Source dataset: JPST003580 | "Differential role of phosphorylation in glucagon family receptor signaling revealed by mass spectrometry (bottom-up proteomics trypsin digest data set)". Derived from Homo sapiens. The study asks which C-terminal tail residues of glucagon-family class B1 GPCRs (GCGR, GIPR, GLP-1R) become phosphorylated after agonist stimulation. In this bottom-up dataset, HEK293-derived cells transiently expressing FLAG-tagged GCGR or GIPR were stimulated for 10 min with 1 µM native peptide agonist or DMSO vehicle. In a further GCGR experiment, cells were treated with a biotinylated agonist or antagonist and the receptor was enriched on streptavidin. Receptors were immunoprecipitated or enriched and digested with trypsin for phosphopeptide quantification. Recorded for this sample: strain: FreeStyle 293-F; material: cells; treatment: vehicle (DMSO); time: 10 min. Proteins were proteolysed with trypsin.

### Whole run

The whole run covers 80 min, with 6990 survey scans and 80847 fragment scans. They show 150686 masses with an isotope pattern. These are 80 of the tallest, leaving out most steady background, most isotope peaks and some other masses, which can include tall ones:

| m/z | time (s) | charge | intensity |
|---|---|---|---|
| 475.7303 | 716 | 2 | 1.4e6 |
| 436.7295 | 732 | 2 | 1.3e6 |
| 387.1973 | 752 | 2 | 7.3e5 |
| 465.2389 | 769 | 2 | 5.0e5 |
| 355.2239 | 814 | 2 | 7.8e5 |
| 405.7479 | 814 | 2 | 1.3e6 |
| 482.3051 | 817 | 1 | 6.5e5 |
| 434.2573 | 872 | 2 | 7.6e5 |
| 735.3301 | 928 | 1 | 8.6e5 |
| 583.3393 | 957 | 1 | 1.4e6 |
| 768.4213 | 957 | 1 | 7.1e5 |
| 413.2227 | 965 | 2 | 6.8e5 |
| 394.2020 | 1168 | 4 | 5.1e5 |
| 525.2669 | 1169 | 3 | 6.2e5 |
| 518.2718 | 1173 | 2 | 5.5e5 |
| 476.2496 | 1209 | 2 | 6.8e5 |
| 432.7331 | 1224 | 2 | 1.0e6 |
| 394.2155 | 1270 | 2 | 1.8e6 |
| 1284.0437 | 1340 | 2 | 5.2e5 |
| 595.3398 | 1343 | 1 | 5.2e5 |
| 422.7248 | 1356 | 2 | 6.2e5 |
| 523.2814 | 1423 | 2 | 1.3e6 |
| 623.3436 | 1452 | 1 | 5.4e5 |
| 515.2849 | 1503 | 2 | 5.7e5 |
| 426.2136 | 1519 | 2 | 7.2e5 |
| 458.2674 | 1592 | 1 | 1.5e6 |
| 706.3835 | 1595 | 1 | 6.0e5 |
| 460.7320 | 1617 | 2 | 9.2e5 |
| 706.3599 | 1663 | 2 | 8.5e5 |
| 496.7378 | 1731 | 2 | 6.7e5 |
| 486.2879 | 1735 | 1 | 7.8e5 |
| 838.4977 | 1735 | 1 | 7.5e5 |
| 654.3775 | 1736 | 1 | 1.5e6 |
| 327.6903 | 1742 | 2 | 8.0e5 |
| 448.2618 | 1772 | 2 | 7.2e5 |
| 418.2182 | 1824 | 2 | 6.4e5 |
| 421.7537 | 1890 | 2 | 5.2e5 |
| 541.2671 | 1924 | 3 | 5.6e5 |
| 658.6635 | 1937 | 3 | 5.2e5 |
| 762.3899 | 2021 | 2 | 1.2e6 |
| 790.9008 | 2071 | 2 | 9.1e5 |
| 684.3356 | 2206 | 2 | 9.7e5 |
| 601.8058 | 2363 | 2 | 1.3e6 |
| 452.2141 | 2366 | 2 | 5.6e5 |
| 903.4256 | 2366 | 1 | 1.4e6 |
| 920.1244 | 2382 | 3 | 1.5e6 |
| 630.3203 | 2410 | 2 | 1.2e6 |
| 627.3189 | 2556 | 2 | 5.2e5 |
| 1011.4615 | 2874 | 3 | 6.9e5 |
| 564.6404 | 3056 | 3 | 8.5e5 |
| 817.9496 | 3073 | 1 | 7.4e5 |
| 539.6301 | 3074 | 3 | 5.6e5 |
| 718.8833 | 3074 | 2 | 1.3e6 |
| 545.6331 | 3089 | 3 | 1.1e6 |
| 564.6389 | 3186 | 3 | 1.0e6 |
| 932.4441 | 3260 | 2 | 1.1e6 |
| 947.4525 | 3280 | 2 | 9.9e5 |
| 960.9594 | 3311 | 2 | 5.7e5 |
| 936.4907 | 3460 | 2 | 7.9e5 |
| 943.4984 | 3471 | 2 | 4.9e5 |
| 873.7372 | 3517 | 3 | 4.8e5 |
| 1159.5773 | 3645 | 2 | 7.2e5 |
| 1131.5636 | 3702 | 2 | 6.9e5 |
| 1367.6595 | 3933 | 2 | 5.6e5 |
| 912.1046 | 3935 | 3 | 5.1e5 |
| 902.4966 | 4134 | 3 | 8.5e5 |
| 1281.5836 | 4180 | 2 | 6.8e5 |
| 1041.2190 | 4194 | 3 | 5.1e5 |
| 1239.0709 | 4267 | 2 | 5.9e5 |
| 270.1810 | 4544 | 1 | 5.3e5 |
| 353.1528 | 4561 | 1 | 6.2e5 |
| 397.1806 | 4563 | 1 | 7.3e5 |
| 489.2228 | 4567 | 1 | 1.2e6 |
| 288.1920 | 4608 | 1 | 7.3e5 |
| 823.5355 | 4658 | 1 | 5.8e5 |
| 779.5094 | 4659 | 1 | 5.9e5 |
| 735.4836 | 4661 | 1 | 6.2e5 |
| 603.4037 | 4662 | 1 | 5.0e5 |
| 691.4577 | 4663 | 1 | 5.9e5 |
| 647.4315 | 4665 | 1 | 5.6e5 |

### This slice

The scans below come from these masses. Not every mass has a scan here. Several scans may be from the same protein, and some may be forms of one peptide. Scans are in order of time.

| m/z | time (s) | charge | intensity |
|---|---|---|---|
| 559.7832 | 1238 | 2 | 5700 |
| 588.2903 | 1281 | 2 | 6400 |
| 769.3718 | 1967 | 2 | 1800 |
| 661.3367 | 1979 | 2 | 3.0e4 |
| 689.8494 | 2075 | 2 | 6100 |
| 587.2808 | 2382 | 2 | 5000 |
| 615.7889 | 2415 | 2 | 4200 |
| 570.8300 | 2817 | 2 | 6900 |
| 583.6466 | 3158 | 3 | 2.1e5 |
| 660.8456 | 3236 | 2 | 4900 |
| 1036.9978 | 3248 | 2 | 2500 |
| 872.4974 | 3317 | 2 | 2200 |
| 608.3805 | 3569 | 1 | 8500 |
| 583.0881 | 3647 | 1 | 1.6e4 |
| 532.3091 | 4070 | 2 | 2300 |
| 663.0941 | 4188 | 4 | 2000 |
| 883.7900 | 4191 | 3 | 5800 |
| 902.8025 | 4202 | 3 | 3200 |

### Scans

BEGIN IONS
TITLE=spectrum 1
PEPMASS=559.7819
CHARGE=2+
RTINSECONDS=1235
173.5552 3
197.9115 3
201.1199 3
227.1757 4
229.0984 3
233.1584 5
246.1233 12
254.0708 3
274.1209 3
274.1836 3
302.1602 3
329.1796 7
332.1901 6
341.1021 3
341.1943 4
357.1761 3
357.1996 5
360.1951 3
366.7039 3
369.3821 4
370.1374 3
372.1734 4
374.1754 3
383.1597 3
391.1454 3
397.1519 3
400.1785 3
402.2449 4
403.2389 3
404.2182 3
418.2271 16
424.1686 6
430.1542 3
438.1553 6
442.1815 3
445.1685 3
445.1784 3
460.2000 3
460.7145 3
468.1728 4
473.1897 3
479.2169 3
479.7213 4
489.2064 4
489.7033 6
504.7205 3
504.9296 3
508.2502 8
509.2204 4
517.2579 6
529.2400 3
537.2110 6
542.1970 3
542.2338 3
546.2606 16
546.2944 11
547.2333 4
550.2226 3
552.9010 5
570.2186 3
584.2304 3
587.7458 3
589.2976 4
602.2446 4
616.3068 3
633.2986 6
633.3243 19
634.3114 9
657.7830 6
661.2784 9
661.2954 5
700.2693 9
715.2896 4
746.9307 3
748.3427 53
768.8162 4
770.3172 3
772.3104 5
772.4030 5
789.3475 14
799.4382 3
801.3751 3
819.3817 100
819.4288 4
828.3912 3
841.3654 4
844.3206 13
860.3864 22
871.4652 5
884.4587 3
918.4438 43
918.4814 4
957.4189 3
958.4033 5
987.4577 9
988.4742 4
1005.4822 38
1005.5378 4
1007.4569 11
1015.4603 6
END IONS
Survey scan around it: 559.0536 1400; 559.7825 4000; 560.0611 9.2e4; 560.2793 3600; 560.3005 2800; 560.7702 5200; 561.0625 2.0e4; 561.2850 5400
Rank 1: LSVADSQAEAK (prob. 99%)
Fragment ions: y4+ (418.2271) | y5+ (546.2944) | y6+ (633.3243) | y7+ (748.3427) | y8+ (819.3817) | y9+ (918.4438) | y10+ (1005.4822) | b2+ (201.1199) | y3-H2O+ (329.1796) | y8-H2O+ (801.3751) | y10-H2O+ (987.4577) | y10-NH3+ (988.4742) | internal QAEA (400.1785)
Probably co-isolated: IFAQDGEGQR (2+), giving y3+ (360.1951) | y5+ (546.2606) | y7+ (789.3475) | y8+ (860.3864)

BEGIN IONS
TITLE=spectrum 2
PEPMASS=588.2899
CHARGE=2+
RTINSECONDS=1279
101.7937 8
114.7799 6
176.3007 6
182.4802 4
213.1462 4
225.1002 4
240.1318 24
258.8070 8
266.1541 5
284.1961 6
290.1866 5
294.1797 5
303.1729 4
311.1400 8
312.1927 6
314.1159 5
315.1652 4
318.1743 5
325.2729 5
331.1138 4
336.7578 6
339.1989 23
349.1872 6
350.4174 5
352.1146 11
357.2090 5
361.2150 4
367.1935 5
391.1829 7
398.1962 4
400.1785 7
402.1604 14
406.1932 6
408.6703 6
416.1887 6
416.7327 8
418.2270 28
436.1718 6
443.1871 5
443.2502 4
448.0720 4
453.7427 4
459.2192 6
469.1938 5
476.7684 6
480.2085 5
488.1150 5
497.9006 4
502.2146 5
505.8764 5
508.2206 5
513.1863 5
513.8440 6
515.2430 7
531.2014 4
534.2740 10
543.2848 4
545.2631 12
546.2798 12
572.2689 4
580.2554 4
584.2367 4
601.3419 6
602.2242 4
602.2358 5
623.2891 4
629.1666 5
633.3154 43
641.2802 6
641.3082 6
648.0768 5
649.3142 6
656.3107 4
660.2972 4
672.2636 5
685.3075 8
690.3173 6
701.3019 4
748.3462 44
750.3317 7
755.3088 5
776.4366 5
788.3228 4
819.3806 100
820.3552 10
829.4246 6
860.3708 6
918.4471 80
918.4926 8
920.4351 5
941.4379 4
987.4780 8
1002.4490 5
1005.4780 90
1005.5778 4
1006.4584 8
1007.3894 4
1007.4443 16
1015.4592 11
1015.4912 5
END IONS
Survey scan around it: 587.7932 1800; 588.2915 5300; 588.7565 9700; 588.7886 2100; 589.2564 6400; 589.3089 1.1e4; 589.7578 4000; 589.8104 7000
Compared with scan 1, this peptide measures about 57.02 Da heavier. Shared peaks include that scan's y4+, y6+, y7+, y8+, y9+ and y10+.
Rank 1: (+57.02)-LSVADSQAEAK (prob. 85%)
Fragment ions: y4+ (418.2270) | y5+ (546.2798) | y6+ (633.3154) | y7+ (748.3462) | y8+ (819.3806) | y9+ (918.4471) | y10+ (1005.4780) | b3+ (357.2090) | y10-H2O+ (987.4780) | b2-H2O+ (240.1318) | b3-H2O+ (339.1989) | internal QAEA (400.1785) | internal ADSQ (402.1604)

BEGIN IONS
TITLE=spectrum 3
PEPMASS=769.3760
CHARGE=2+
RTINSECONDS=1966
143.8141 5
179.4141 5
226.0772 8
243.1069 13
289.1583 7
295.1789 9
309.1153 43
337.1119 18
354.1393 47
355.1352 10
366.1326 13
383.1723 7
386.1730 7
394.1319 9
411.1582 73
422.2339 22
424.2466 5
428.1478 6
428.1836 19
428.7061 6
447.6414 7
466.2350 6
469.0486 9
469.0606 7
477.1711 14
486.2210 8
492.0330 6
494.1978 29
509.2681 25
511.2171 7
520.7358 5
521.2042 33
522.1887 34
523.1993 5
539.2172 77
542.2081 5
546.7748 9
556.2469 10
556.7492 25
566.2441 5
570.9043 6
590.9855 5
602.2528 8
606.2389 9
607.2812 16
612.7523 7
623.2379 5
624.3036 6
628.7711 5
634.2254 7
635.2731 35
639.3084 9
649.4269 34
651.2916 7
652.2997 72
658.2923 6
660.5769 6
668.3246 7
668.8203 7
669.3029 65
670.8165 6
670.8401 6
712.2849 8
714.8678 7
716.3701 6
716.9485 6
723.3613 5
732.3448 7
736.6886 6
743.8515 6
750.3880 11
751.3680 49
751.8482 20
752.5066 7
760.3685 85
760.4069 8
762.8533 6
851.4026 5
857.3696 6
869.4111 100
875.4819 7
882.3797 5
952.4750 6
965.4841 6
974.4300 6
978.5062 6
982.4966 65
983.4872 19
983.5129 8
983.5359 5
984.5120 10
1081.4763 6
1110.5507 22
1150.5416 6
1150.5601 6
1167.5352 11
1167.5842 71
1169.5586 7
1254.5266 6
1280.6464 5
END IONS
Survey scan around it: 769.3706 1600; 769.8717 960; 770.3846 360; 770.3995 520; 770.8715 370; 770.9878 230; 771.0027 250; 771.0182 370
Rank 1: (+57.02)-QGQGQLVTC(+57.02)SGAFK (prob. 55%)
Fragment ions: y4+ (422.2339) | y5+ (509.2681) | y6+ (669.3029) | y8+ (869.4111) | y9+ (982.4966) | y10+ (1110.5507) | y11+ (1167.5842) | b2+ (243.1069) | b4+ (428.1836) | b5+ (556.2469) | y6-H2O+ (651.2916) | y8-H2O+ (851.4026) | y9-NH3+ (965.4841) | y10-H2O++ (546.7748) | y11-NH3+ (1150.5601) | y12-H2O++ (639.3084) | y13-NH3++ (668.3246) | b2-NH3+ (226.0772) | b3-NH3+ (354.1393) | b4-NH3+ (411.1582) | b5-NH3+ (539.2172) | b6-NH3+ (652.2997) | b7-H2O+ (750.3880) | b7-NH3+ (751.3680) | p-H2O++ (760.3685) | y13-NH3++ isotope (668.8203)

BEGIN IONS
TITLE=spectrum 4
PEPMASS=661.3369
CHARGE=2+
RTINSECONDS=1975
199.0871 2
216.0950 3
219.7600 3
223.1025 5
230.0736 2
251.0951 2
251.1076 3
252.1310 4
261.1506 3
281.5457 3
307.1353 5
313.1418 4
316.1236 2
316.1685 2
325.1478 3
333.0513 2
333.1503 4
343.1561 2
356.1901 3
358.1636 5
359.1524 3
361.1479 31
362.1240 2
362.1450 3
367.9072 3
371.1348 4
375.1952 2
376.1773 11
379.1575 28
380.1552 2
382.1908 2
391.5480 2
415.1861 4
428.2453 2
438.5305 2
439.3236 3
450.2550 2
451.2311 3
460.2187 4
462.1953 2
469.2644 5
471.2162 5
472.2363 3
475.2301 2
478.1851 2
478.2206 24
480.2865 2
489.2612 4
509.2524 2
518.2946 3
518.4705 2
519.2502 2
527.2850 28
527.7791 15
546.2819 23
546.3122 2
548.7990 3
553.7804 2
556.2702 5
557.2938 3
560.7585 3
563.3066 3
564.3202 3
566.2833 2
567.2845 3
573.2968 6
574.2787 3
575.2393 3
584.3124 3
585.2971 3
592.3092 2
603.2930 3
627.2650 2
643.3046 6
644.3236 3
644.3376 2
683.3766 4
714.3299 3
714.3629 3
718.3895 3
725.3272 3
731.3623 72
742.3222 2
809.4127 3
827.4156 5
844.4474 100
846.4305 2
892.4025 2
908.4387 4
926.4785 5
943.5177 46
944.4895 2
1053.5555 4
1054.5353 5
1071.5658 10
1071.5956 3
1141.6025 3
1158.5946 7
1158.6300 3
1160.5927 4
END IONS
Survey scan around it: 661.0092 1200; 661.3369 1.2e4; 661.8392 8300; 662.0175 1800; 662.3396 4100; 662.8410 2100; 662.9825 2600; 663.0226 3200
Rank 1: YSQVLANGLDNK (prob. 99%)
Fragment ions: y2+ (261.1506) | y3+ (376.1773) | y4+ (489.2612) | y5+ (546.2819) | y7+ (731.3623) | y8+ (844.4474) | y9+ (943.5177) | y10+ (1071.5658) | y11+ (1158.5946) | b2+ (251.0951) | b3+ (379.1575) | b4+ (478.2206) | y3-H2O+ (358.1636) | y3-NH3+ (359.1524) | y4-NH3+ (472.2363) | y6-NH3+ (643.3046) | y7-NH3+ (714.3299) | y8-NH3+ (827.4156) | y9-NH3+ (926.4785) | y10-H2O+ (1053.5555) | y10-NH3+ (1054.5353) | y10-H2O++ (527.2850) | y10-NH3++ (527.7791) | b3-H2O+ (361.1479) | b3-NH3+ (362.1240) | b4-H2O+ (460.2187) | b5-H2O+ (573.2968) | b5-NH3+ (574.2787) | b6-H2O+ (644.3376) | a2+ (223.1025) | internal SQ (216.0950) | internal DN (230.0736) | internal LDN (343.1561) | internal LANG (356.1901) | internal SQVL (428.2453)

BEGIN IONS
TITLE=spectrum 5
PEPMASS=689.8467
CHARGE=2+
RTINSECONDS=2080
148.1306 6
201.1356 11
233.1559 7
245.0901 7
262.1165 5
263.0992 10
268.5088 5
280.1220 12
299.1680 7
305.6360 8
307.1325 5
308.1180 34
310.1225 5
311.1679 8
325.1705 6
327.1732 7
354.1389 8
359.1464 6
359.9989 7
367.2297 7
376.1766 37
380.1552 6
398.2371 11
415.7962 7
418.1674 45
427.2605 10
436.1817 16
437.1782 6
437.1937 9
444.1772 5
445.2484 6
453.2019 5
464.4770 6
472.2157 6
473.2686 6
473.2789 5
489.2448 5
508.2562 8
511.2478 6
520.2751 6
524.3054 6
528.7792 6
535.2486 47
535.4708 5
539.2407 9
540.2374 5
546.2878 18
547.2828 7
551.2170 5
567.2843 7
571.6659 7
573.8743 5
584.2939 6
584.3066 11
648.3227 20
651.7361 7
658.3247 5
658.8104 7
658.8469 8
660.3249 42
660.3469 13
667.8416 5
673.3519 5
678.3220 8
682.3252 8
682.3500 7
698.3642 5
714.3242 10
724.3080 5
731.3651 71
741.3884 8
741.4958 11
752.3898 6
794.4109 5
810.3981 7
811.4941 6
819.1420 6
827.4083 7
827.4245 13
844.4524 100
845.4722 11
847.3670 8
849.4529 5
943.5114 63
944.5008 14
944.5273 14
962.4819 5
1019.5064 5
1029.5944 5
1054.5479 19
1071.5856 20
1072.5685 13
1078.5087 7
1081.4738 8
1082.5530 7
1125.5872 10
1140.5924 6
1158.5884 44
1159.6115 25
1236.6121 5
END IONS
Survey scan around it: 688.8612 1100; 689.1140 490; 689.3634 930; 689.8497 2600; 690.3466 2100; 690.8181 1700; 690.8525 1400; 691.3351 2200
Relative to scan 4, the neutral mass is about 57.02 Da heavier. The peaks in common include that scan's y3+, y5+, y7+, y8+, y9+, y10+ and y11+. Shifted by that mass: that scan's b2+ to 308.1180, b3+ to 436.1817, b4+ to 535.2486.
Rank 1: (+57.02)-YSQVLANGLDNK (prob. 85%)
Fragment ions: y3+ (376.1766) | y5+ (546.2878) | y6+ (660.3249) | y7+ (731.3651) | y8+ (844.4524) | y9+ (943.5114) | y10+ (1071.5856) | y11+ (1158.5884) | b2+ (308.1180) | b3+ (436.1817) | b4+ (535.2486) | b5+ (648.3227) | y3-NH3+ (359.1464) | y7-NH3+ (714.3242) | y8-NH3+ (827.4245) | y10-NH3+ (1054.5479) | y11-H2O+ (1140.5924) | b3-H2O+ (418.1674) | a2+ (280.1220) | internal LAN (299.1680) | internal VLAN (398.2371)

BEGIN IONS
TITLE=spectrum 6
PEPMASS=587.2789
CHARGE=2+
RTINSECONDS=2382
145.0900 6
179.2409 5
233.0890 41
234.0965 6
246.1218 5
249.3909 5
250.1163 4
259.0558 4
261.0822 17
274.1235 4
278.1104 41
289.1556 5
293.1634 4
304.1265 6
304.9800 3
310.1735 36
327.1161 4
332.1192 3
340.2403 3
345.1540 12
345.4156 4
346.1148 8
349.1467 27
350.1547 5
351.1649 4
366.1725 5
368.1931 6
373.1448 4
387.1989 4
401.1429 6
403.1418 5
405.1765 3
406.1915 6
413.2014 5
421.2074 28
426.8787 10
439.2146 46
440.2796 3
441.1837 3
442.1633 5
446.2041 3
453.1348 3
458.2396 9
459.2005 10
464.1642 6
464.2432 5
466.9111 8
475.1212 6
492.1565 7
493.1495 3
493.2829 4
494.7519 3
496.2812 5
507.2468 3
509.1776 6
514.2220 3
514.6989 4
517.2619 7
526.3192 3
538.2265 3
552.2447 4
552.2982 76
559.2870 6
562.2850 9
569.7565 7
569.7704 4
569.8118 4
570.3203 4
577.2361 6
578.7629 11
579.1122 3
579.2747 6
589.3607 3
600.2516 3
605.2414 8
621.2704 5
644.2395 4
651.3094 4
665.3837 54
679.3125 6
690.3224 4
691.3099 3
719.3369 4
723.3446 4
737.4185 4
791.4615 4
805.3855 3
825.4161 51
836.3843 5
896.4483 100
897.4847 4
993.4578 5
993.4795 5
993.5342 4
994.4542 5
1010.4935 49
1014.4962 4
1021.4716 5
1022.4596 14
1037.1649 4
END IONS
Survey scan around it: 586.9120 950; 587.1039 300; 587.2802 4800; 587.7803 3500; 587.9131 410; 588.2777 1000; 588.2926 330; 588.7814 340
Rank 1: YNAC(+57.02)ILEYK (prob. 99%)
Fragment ions: y2+ (310.1735) | y3+ (439.2146) | y4+ (552.2982) | y5+ (665.3837) | y6+ (825.4161) | y7+ (896.4483) | y8+ (1010.4935) | b2+ (278.1104) | b3+ (349.1467) | b4+ (509.1776) | y3-H2O+ (421.2074) | y8-NH3+ (993.4578) | b2-NH3+ (261.0822) | b3-NH3+ (332.1192) | b4-NH3+ (492.1565) | b5-NH3+ (605.2414) | a2+ (250.1163) | p-NH3++ (578.7629) | internal AC(+57.02)I (345.1540) | internal NAC(+57.02) (346.1148) | internal LEY (406.1915) | internal AC(+57.02)IL (458.2396) | internal NAC(+57.02)I (459.2005) | y8-NH3+ isotope (994.4542)

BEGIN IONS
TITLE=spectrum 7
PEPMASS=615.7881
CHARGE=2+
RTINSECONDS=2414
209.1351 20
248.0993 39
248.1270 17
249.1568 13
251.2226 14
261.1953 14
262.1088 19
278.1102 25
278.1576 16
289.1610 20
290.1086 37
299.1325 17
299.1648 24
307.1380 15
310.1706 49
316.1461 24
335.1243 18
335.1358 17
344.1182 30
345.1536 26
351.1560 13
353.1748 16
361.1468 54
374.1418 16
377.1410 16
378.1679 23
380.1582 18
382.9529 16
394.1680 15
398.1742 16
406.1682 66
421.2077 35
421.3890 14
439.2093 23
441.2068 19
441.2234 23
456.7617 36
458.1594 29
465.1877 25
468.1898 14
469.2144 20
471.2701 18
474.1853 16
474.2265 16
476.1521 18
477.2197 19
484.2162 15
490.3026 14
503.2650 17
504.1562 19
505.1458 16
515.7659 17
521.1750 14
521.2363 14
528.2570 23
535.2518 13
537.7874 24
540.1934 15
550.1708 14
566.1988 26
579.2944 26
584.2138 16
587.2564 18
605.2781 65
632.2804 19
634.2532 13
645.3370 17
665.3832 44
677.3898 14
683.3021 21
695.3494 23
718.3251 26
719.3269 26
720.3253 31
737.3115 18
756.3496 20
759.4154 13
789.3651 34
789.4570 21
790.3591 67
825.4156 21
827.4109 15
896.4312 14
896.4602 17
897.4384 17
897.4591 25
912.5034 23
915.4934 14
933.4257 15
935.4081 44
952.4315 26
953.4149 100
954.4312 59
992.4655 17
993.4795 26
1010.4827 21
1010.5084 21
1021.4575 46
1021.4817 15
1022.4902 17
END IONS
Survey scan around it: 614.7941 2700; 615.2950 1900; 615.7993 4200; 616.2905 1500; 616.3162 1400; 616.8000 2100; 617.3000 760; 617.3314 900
Rank 1: (+57.02)-YNAC(+57.02)ILEYK (prob. 40%)
Fragment ions: y2+ (310.1706) | y5+ (665.3832) | y6+ (825.4156) | y7+ (896.4602) | y8+ (1010.5084) | b2+ (335.1358) | b3+ (406.1682) | b4+ (566.1988) | y3-H2O+ (421.2077) | y8-NH3+ (993.4795) | a2+ (307.1380)

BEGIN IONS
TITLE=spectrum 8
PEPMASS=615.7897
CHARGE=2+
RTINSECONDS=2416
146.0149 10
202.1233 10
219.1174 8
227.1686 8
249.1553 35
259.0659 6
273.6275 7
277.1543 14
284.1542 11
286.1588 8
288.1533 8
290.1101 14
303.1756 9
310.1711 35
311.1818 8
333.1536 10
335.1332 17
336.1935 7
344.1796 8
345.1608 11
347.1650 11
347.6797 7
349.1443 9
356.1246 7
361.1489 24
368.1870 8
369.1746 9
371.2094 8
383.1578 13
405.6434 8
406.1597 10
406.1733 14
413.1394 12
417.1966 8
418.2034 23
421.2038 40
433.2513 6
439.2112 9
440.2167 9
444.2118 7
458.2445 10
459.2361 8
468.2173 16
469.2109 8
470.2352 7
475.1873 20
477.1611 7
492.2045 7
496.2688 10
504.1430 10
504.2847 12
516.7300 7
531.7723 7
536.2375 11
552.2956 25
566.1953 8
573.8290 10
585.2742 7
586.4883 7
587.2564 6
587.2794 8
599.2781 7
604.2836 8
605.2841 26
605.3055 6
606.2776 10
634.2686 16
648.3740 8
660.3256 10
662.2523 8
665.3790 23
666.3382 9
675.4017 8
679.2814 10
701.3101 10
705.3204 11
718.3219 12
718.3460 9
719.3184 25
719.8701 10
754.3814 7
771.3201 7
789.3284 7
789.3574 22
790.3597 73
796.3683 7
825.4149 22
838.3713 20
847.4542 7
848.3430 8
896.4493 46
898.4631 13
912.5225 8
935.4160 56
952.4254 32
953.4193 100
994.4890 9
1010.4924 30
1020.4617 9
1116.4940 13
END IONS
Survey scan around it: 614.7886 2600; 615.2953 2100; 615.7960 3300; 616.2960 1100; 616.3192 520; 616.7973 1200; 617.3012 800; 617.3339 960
Against scan 6, this peptide measures about 57.02 Da heavier. Recurring here: scan 6's y2+, y3+, y4+, y5+, y6+, y7+ and y8+. Shifted by that mass: that scan's b2+ to 335.1332, b3+ to 406.1733, b4+ to 566.1953.
Rank 1: (+57.02)-YNAC(+57.02)ILEYK (prob. 90%)
Fragment ions: y2+ (310.1711) | y3+ (439.2112) | y4+ (552.2956) | y5+ (665.3790) | y6+ (825.4149) | y7+ (896.4493) | y8+ (1010.4924) | b2+ (335.1332) | b3+ (406.1733) | b4+ (566.1953) | b5+ (679.2814) | y3-H2O+ (421.2038) | y7-NH3++ (440.2167) | b5-NH3+ (662.2523)

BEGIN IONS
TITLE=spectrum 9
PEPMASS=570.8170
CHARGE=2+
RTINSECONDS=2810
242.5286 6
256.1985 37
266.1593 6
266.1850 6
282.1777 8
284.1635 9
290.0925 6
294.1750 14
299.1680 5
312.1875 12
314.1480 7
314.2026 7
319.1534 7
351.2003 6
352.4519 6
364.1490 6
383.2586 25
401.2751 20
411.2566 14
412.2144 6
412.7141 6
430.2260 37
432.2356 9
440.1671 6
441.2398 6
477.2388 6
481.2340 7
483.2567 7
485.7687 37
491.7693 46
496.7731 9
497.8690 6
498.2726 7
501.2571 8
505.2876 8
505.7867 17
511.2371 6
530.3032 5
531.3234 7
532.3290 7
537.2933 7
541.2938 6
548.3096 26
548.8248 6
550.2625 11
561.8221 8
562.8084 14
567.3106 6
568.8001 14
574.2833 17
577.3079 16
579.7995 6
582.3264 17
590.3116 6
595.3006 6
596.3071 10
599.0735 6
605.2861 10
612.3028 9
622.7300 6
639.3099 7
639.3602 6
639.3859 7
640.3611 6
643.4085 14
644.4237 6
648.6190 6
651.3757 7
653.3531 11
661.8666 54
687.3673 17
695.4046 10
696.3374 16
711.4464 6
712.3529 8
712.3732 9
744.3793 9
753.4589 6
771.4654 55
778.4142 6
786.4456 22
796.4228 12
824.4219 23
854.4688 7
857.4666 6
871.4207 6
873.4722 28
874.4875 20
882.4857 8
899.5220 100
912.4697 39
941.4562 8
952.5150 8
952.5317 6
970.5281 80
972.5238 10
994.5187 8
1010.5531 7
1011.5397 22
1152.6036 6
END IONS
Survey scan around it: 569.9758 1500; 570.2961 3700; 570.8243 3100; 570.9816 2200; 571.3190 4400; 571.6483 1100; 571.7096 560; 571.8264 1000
Rank 1: (+57.02)-LPSFELLHK (prob. 85%)
Fragment ions: y2+ (284.1635) | y5+ (639.3859) | y6+ (786.4456) | y7+ (873.4722) | y8+ (970.5281) | y8++ (485.7687) | b6+ (744.3793) | b7+ (857.4666) | b8+ (994.5187) | y2-H2O+ (266.1593) | y8-H2O+ (952.5317) | p-H2O++ (561.8221)

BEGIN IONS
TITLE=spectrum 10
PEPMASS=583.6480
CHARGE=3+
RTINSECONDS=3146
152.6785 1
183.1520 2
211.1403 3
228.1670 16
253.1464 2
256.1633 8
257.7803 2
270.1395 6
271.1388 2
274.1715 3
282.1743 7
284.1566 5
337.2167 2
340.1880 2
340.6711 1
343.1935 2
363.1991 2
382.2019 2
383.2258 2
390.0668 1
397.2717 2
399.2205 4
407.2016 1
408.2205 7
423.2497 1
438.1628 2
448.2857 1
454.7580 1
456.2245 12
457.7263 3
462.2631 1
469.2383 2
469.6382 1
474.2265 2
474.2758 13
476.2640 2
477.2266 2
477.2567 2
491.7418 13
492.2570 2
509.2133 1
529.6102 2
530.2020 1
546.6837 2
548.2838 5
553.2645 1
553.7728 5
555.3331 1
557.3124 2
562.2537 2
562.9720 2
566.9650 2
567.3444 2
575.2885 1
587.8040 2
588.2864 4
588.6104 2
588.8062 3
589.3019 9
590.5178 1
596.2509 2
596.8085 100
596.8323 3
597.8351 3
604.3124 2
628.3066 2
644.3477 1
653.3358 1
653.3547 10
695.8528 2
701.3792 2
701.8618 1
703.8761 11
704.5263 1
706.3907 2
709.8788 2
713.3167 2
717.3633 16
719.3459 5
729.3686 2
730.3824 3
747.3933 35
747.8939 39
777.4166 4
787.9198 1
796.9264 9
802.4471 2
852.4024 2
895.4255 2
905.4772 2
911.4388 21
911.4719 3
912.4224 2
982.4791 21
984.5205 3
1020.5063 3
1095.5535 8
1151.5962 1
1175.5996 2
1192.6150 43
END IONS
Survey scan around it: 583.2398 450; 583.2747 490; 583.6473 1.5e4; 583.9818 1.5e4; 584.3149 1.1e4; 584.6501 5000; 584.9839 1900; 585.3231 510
Rank 1: not identified

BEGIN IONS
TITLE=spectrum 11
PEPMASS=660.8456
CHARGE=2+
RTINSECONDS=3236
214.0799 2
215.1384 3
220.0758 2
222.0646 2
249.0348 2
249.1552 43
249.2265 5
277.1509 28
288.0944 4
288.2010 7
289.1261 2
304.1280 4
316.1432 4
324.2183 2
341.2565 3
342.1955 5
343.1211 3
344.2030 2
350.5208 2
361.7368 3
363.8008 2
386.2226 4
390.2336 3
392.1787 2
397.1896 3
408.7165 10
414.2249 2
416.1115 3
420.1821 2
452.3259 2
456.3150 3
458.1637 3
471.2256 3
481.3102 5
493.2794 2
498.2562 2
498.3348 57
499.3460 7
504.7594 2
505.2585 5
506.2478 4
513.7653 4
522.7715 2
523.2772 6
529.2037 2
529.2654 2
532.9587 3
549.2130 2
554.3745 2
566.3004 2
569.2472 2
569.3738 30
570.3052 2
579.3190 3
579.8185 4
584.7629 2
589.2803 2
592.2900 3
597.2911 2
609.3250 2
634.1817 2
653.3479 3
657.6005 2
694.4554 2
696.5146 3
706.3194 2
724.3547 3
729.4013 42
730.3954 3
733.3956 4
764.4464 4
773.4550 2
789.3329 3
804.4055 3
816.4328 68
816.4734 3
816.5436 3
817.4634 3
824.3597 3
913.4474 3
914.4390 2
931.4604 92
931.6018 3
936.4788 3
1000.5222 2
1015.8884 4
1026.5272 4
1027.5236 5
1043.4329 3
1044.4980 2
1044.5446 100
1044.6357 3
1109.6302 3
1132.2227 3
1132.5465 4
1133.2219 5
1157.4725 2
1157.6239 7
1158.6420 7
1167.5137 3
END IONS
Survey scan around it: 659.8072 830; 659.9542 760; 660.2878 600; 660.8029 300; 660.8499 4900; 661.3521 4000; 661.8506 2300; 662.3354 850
Rank 1: YLLDSC(+57.02)APLLR (prob. 99%)
Fragment ions: y2+ (288.2010) | y4+ (498.3348) | y5+ (569.3738) | y6+ (729.4013) | y7+ (816.4328) | y7++ (408.7165) | y8+ (931.4604) | y9+ (1044.5446) | y9++ (522.7715) | y10+ (1157.6239) | y10++ (579.3190) | b2+ (277.1509) | b3+ (390.2336) | b4+ (505.2585) | b5+ (592.2900) | y4-NH3+ (481.3102) | y8-H2O+ (913.4474) | y8-NH3+ (914.4390) | y9-H2O+ (1026.5272) | y9-NH3+ (1027.5236) | y9-H2O++ (513.7653) | y10-H2O++ (570.3052) | a2+ (249.1552) | y10++ isotope (579.8185)

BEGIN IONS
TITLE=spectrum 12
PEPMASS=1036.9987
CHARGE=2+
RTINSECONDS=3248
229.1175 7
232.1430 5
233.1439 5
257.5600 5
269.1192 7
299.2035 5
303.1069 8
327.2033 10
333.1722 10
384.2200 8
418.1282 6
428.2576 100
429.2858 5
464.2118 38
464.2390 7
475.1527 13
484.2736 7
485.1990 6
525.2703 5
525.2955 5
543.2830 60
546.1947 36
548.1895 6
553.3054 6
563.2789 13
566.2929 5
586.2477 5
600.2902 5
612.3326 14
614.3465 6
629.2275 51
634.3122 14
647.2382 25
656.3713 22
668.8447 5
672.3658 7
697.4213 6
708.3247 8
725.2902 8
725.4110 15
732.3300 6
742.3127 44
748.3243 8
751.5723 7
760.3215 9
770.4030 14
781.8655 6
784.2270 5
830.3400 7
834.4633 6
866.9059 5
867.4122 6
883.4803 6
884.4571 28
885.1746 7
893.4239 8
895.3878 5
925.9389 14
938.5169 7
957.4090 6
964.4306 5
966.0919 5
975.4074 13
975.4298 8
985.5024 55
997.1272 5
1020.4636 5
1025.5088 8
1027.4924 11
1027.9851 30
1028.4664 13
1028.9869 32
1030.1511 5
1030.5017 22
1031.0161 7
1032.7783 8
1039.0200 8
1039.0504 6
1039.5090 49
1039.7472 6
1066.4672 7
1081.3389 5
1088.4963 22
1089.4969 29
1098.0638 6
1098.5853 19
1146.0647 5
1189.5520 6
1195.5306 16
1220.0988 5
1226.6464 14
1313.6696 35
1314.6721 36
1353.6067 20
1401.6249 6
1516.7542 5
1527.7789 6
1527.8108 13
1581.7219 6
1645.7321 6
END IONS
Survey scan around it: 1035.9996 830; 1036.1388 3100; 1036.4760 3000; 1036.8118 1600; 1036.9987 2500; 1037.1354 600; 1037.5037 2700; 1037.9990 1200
Rank 1: (+57.02)-AC(+57.02)ADATLSQITNNIDPVGR (prob. 80%); alternatively AC(+57.02)AD(+57.02)ATLSQITNNIDPVGR (prob. 5%)
The fragments leave the site open.
Fragment ions, taking the likeliest candidate: y2+ (232.1430) | y4+ (428.2576) | y5+ (543.2830) | y6+ (656.3713) | y7+ (770.4030) | y8+ (884.4571) | y9+ (985.5024) | y10+ (1098.5853) | y11+ (1226.6464) | y12+ (1313.6696) | y14+ (1527.8108) | b4+ (475.1527) | b5+ (546.1947) | b6+ (647.2382) | b7+ (760.3215) | b9+ (975.4298) | b10+ (1088.4963) | b11+ (1189.5520) | b15+ (1645.7321) | y5-H2O+ (525.2703) | y8-NH3+ (867.4122) | b6-H2O+ (629.2275) | b7-H2O+ (742.3127) | b9-H2O+ (957.4090) | a7+ (732.3300) | p-H2O++ (1027.9851) | p-NH3++ (1028.4664) | internal ID (229.1175) | b10+ isotope (1089.4969) | y12+ isotope (1314.6721)

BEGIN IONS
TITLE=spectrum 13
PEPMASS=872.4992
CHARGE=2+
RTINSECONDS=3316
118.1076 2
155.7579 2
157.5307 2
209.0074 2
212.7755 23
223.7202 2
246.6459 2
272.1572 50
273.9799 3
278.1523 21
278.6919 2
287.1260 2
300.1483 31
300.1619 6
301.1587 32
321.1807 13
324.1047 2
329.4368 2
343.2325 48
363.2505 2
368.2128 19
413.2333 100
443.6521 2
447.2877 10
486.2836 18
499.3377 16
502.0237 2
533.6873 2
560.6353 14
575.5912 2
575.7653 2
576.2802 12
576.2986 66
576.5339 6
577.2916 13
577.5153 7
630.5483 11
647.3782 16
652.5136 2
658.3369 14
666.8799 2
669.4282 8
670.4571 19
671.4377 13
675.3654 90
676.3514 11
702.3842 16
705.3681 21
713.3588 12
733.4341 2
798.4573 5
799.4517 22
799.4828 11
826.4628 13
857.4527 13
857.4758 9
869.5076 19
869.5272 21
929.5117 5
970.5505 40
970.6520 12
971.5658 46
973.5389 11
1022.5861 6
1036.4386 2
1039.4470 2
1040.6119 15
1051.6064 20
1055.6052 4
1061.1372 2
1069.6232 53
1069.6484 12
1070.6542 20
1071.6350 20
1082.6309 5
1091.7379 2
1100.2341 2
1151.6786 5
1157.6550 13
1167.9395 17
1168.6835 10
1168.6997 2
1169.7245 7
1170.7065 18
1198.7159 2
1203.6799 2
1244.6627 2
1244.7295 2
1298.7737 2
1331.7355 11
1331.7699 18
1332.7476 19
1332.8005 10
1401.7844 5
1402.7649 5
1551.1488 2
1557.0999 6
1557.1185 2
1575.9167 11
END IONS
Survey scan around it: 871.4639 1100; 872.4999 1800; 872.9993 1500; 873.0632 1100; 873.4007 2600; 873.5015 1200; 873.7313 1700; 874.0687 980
Rank 1: (+57.02)-LEIYVVTAEGLRPVK (prob. 75%)
Fragment ions: y3+ (343.2325) | y4+ (499.3377) | y6+ (669.4282) | y8+ (869.5272) | y9+ (970.5505) | y10+ (1069.6484) | y11+ (1168.6997) | y12+ (1331.7699) | b3+ (413.2333) | b4+ (576.2986) | b5+ (675.3654) | b12+ (1401.7844) | b14++ (799.4517) | y10-H2O+ (1051.6064) | y11-NH3+ (1151.6786) | b7-H2O+ (857.4758) | a2+ (272.1572) | a5+ (647.3782)

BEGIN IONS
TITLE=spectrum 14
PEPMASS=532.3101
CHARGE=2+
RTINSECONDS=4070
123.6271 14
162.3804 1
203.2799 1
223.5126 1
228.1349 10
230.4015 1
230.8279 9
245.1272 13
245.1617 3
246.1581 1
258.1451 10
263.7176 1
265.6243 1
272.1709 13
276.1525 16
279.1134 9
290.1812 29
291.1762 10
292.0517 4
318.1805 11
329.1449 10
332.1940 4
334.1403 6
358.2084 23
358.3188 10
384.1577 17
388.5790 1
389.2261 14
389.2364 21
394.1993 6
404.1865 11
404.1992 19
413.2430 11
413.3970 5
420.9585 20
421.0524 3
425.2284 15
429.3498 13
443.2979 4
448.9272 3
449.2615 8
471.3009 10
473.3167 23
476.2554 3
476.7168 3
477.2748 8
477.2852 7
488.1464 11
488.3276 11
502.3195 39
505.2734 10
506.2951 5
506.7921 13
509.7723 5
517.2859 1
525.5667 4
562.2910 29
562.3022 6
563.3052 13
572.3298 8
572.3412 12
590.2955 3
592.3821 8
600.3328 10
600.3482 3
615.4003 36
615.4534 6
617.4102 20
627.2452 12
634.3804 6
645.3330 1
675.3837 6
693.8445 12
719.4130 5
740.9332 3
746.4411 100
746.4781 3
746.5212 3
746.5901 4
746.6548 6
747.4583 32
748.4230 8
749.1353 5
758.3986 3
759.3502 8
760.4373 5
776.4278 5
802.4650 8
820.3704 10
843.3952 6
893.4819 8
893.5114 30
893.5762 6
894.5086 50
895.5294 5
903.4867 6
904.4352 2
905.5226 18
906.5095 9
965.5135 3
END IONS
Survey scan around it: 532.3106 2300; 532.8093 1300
Rank 1: (+57.02)-LFMLLLEK (prob. 85%)
Fragment ions: y2+ (276.1525) | y3+ (389.2364) | y4+ (502.3195) | y5+ (615.4003) | y6+ (746.4411) | y7+ (893.5114) | b2+ (318.1805) | b4+ (562.3022) | b5+ (675.3837) | y2-H2O+ (258.1451) | a2+ (290.1812)

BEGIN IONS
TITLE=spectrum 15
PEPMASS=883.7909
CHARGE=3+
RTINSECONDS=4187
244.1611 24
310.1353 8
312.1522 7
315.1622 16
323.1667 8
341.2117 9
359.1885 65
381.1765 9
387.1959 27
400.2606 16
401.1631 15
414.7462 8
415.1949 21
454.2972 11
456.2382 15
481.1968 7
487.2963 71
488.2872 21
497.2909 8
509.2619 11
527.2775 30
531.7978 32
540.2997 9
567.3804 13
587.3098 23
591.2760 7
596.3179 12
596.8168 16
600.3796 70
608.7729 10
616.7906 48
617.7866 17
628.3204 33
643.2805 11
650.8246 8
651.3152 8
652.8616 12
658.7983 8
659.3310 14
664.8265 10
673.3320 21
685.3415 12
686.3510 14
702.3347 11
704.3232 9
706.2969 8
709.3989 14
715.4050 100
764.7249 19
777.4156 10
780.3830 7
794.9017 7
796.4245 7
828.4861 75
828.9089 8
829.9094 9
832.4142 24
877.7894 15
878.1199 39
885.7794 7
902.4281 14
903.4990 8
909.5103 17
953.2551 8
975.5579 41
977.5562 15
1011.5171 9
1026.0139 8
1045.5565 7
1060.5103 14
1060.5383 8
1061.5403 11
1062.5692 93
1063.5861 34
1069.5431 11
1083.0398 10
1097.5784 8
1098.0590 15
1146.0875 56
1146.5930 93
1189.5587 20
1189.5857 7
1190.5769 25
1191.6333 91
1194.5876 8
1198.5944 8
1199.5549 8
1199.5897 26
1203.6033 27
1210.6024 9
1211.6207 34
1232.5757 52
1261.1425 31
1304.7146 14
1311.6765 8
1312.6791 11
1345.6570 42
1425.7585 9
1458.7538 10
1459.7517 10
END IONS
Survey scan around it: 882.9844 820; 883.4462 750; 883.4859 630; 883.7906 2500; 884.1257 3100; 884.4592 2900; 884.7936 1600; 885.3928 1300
Rank 1: KTEPATGFIDGDLIESFLDISRPK (prob. 99%)
Fragment ions: y2+ (244.1611) | y3+ (400.2606) | y4+ (487.2963) | y5+ (600.3796) | y6+ (715.4050) | y7+ (828.4861) | y7++ (414.7462) | y8+ (975.5579) | y8++ (488.2872) | y9+ (1062.5692) | y9++ (531.7978) | y10+ (1191.6333) | y10++ (596.3179) | y11+ (1304.7146) | y11++ (652.8616) | y12++ (709.3989) | y18++ (1011.5171) | y20++ (1097.5784) | y21++ (1146.0875) | y22++ (1210.6024) | y23++ (1261.1425) | b3+ (359.1885) | b4+ (456.2382) | b5+ (527.2775) | b6+ (628.3204) | b7+ (685.3415) | b8+ (832.4142) | b10+ (1060.5383) | b12+ (1232.5757) | b12++ (616.7906) | b13+ (1345.6570) | b13++ (673.3320) | b14+ (1458.7538) | b22++ (1203.6033) | y9-NH3+ (1045.5565) | y10-H2O++ (587.3098) | b5-H2O+ (509.2619) | b13-NH3++ (664.8265) | b16-H2O++ (828.9089) | b17-H2O++ (902.4281) | b22-H2O++ (1194.5876) | p-H2O+++ (877.7894) | p-NH3+++ (878.1199) | internal IDGD (401.1631) | y10++ isotope (596.8168) | y21++ isotope (1146.5930) | b14+ isotope (1459.7517)

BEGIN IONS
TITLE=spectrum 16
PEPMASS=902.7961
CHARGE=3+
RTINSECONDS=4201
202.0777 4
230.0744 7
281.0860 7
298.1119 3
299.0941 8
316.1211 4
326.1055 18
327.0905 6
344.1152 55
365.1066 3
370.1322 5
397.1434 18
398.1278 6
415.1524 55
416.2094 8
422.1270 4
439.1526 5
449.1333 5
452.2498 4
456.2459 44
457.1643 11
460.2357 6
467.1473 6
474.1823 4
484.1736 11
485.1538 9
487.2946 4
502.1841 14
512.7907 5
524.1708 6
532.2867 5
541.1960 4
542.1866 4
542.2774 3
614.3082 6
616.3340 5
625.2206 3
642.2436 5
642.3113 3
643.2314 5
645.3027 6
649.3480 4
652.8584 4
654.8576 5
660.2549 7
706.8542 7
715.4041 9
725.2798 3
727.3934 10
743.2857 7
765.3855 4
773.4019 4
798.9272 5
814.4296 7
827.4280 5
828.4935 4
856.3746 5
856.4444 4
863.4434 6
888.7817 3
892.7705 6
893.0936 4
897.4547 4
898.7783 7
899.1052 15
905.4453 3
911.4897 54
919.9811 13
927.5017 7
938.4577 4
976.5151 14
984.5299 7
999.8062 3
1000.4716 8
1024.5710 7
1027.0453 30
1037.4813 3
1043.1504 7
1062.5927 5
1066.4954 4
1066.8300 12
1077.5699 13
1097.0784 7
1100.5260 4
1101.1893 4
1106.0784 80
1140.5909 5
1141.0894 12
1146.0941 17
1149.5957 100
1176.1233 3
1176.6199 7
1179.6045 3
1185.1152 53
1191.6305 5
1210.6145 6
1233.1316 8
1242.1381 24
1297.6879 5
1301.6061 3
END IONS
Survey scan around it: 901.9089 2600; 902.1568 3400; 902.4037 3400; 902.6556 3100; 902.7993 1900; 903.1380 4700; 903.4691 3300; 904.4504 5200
Rank 1: (+57.02)-KTEPATGFIDGDLIESFLDISRPK (prob. 20%); alternatively K(+57.02)TEPATGFIDGDLIESFLDISRPK (prob. 10%)
The fragments leave the site open.
Fragment ions, taking the likeliest candidate: y4+ (487.2946) | y6+ (715.4041) | y7+ (828.4935) | y9+ (1062.5927) | y10+ (1191.6305) | y11++ (652.8584) | y21++ (1146.0941) | y22++ (1210.6145) | b3+ (416.2094) | b12++ (645.3027) | b10-NH3+ (1100.5260)

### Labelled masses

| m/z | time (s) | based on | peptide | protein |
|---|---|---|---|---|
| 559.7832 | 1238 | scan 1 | LSVADSQAEAK | GCN1 |
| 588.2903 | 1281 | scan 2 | (+57.02)-LSVADSQAEAK | GCN1 |
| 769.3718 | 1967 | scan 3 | (+57.02)-QGQGQLVTC(+57.02)SGAFK (uncertain) | DDB1, if the peptide is right |
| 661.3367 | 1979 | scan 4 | YSQVLANGLDNK | RPS18 |
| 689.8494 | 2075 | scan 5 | (+57.02)-YSQVLANGLDNK | RPS18 |
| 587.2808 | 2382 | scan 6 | YNAC(+57.02)ILEYK | DDB1 |
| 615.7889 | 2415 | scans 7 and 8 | (+57.02)-YNAC(+57.02)ILEYK | DDB1 |
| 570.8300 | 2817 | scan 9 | (+57.02)-LPSFELLHK | DDB1 |
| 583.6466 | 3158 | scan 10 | not assigned | - |
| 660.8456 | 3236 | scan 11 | YLLDSC(+57.02)APLLR | GCN1 |
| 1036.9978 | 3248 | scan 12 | (+57.02)-AC(+57.02)ADATLSQITNNIDPVGR (site uncertain) | GNB1 |
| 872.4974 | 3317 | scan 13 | (+57.02)-LEIYVVTAEGLRPVK (uncertain) | DDB1, if the peptide is right |
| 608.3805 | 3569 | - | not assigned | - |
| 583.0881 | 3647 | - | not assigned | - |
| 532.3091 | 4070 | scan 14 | (+57.02)-LFMLLLEK | DDB1 |
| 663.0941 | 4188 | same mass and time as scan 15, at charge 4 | KTEPATGFIDGDLIESFLDISRPK | DDB1 |
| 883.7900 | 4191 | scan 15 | KTEPATGFIDGDLIESFLDISRPK | DDB1 |
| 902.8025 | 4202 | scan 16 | (+57.02)-KTEPATGFIDGDLIESFLDISRPK (only a guess) | DDB1, if the peptide is right |

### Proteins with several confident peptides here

- Scans 1, 2 and 11: 2 peptides of Stalled ribosome sensor GCN1 (GCN1, Q92616). These scans cover residues 241-251 and 499-509 of its 2671 residues.
- Scans 6, 8, 9, 14 and 15: 4 peptides of DNA damage-binding protein 1 (DDB1, Q16531). These scans cover residues 84-92, 280-287, 571-579 and 1081-1104 of its 1140 residues. Scans 3, 7, 13 and 16 may belong here too.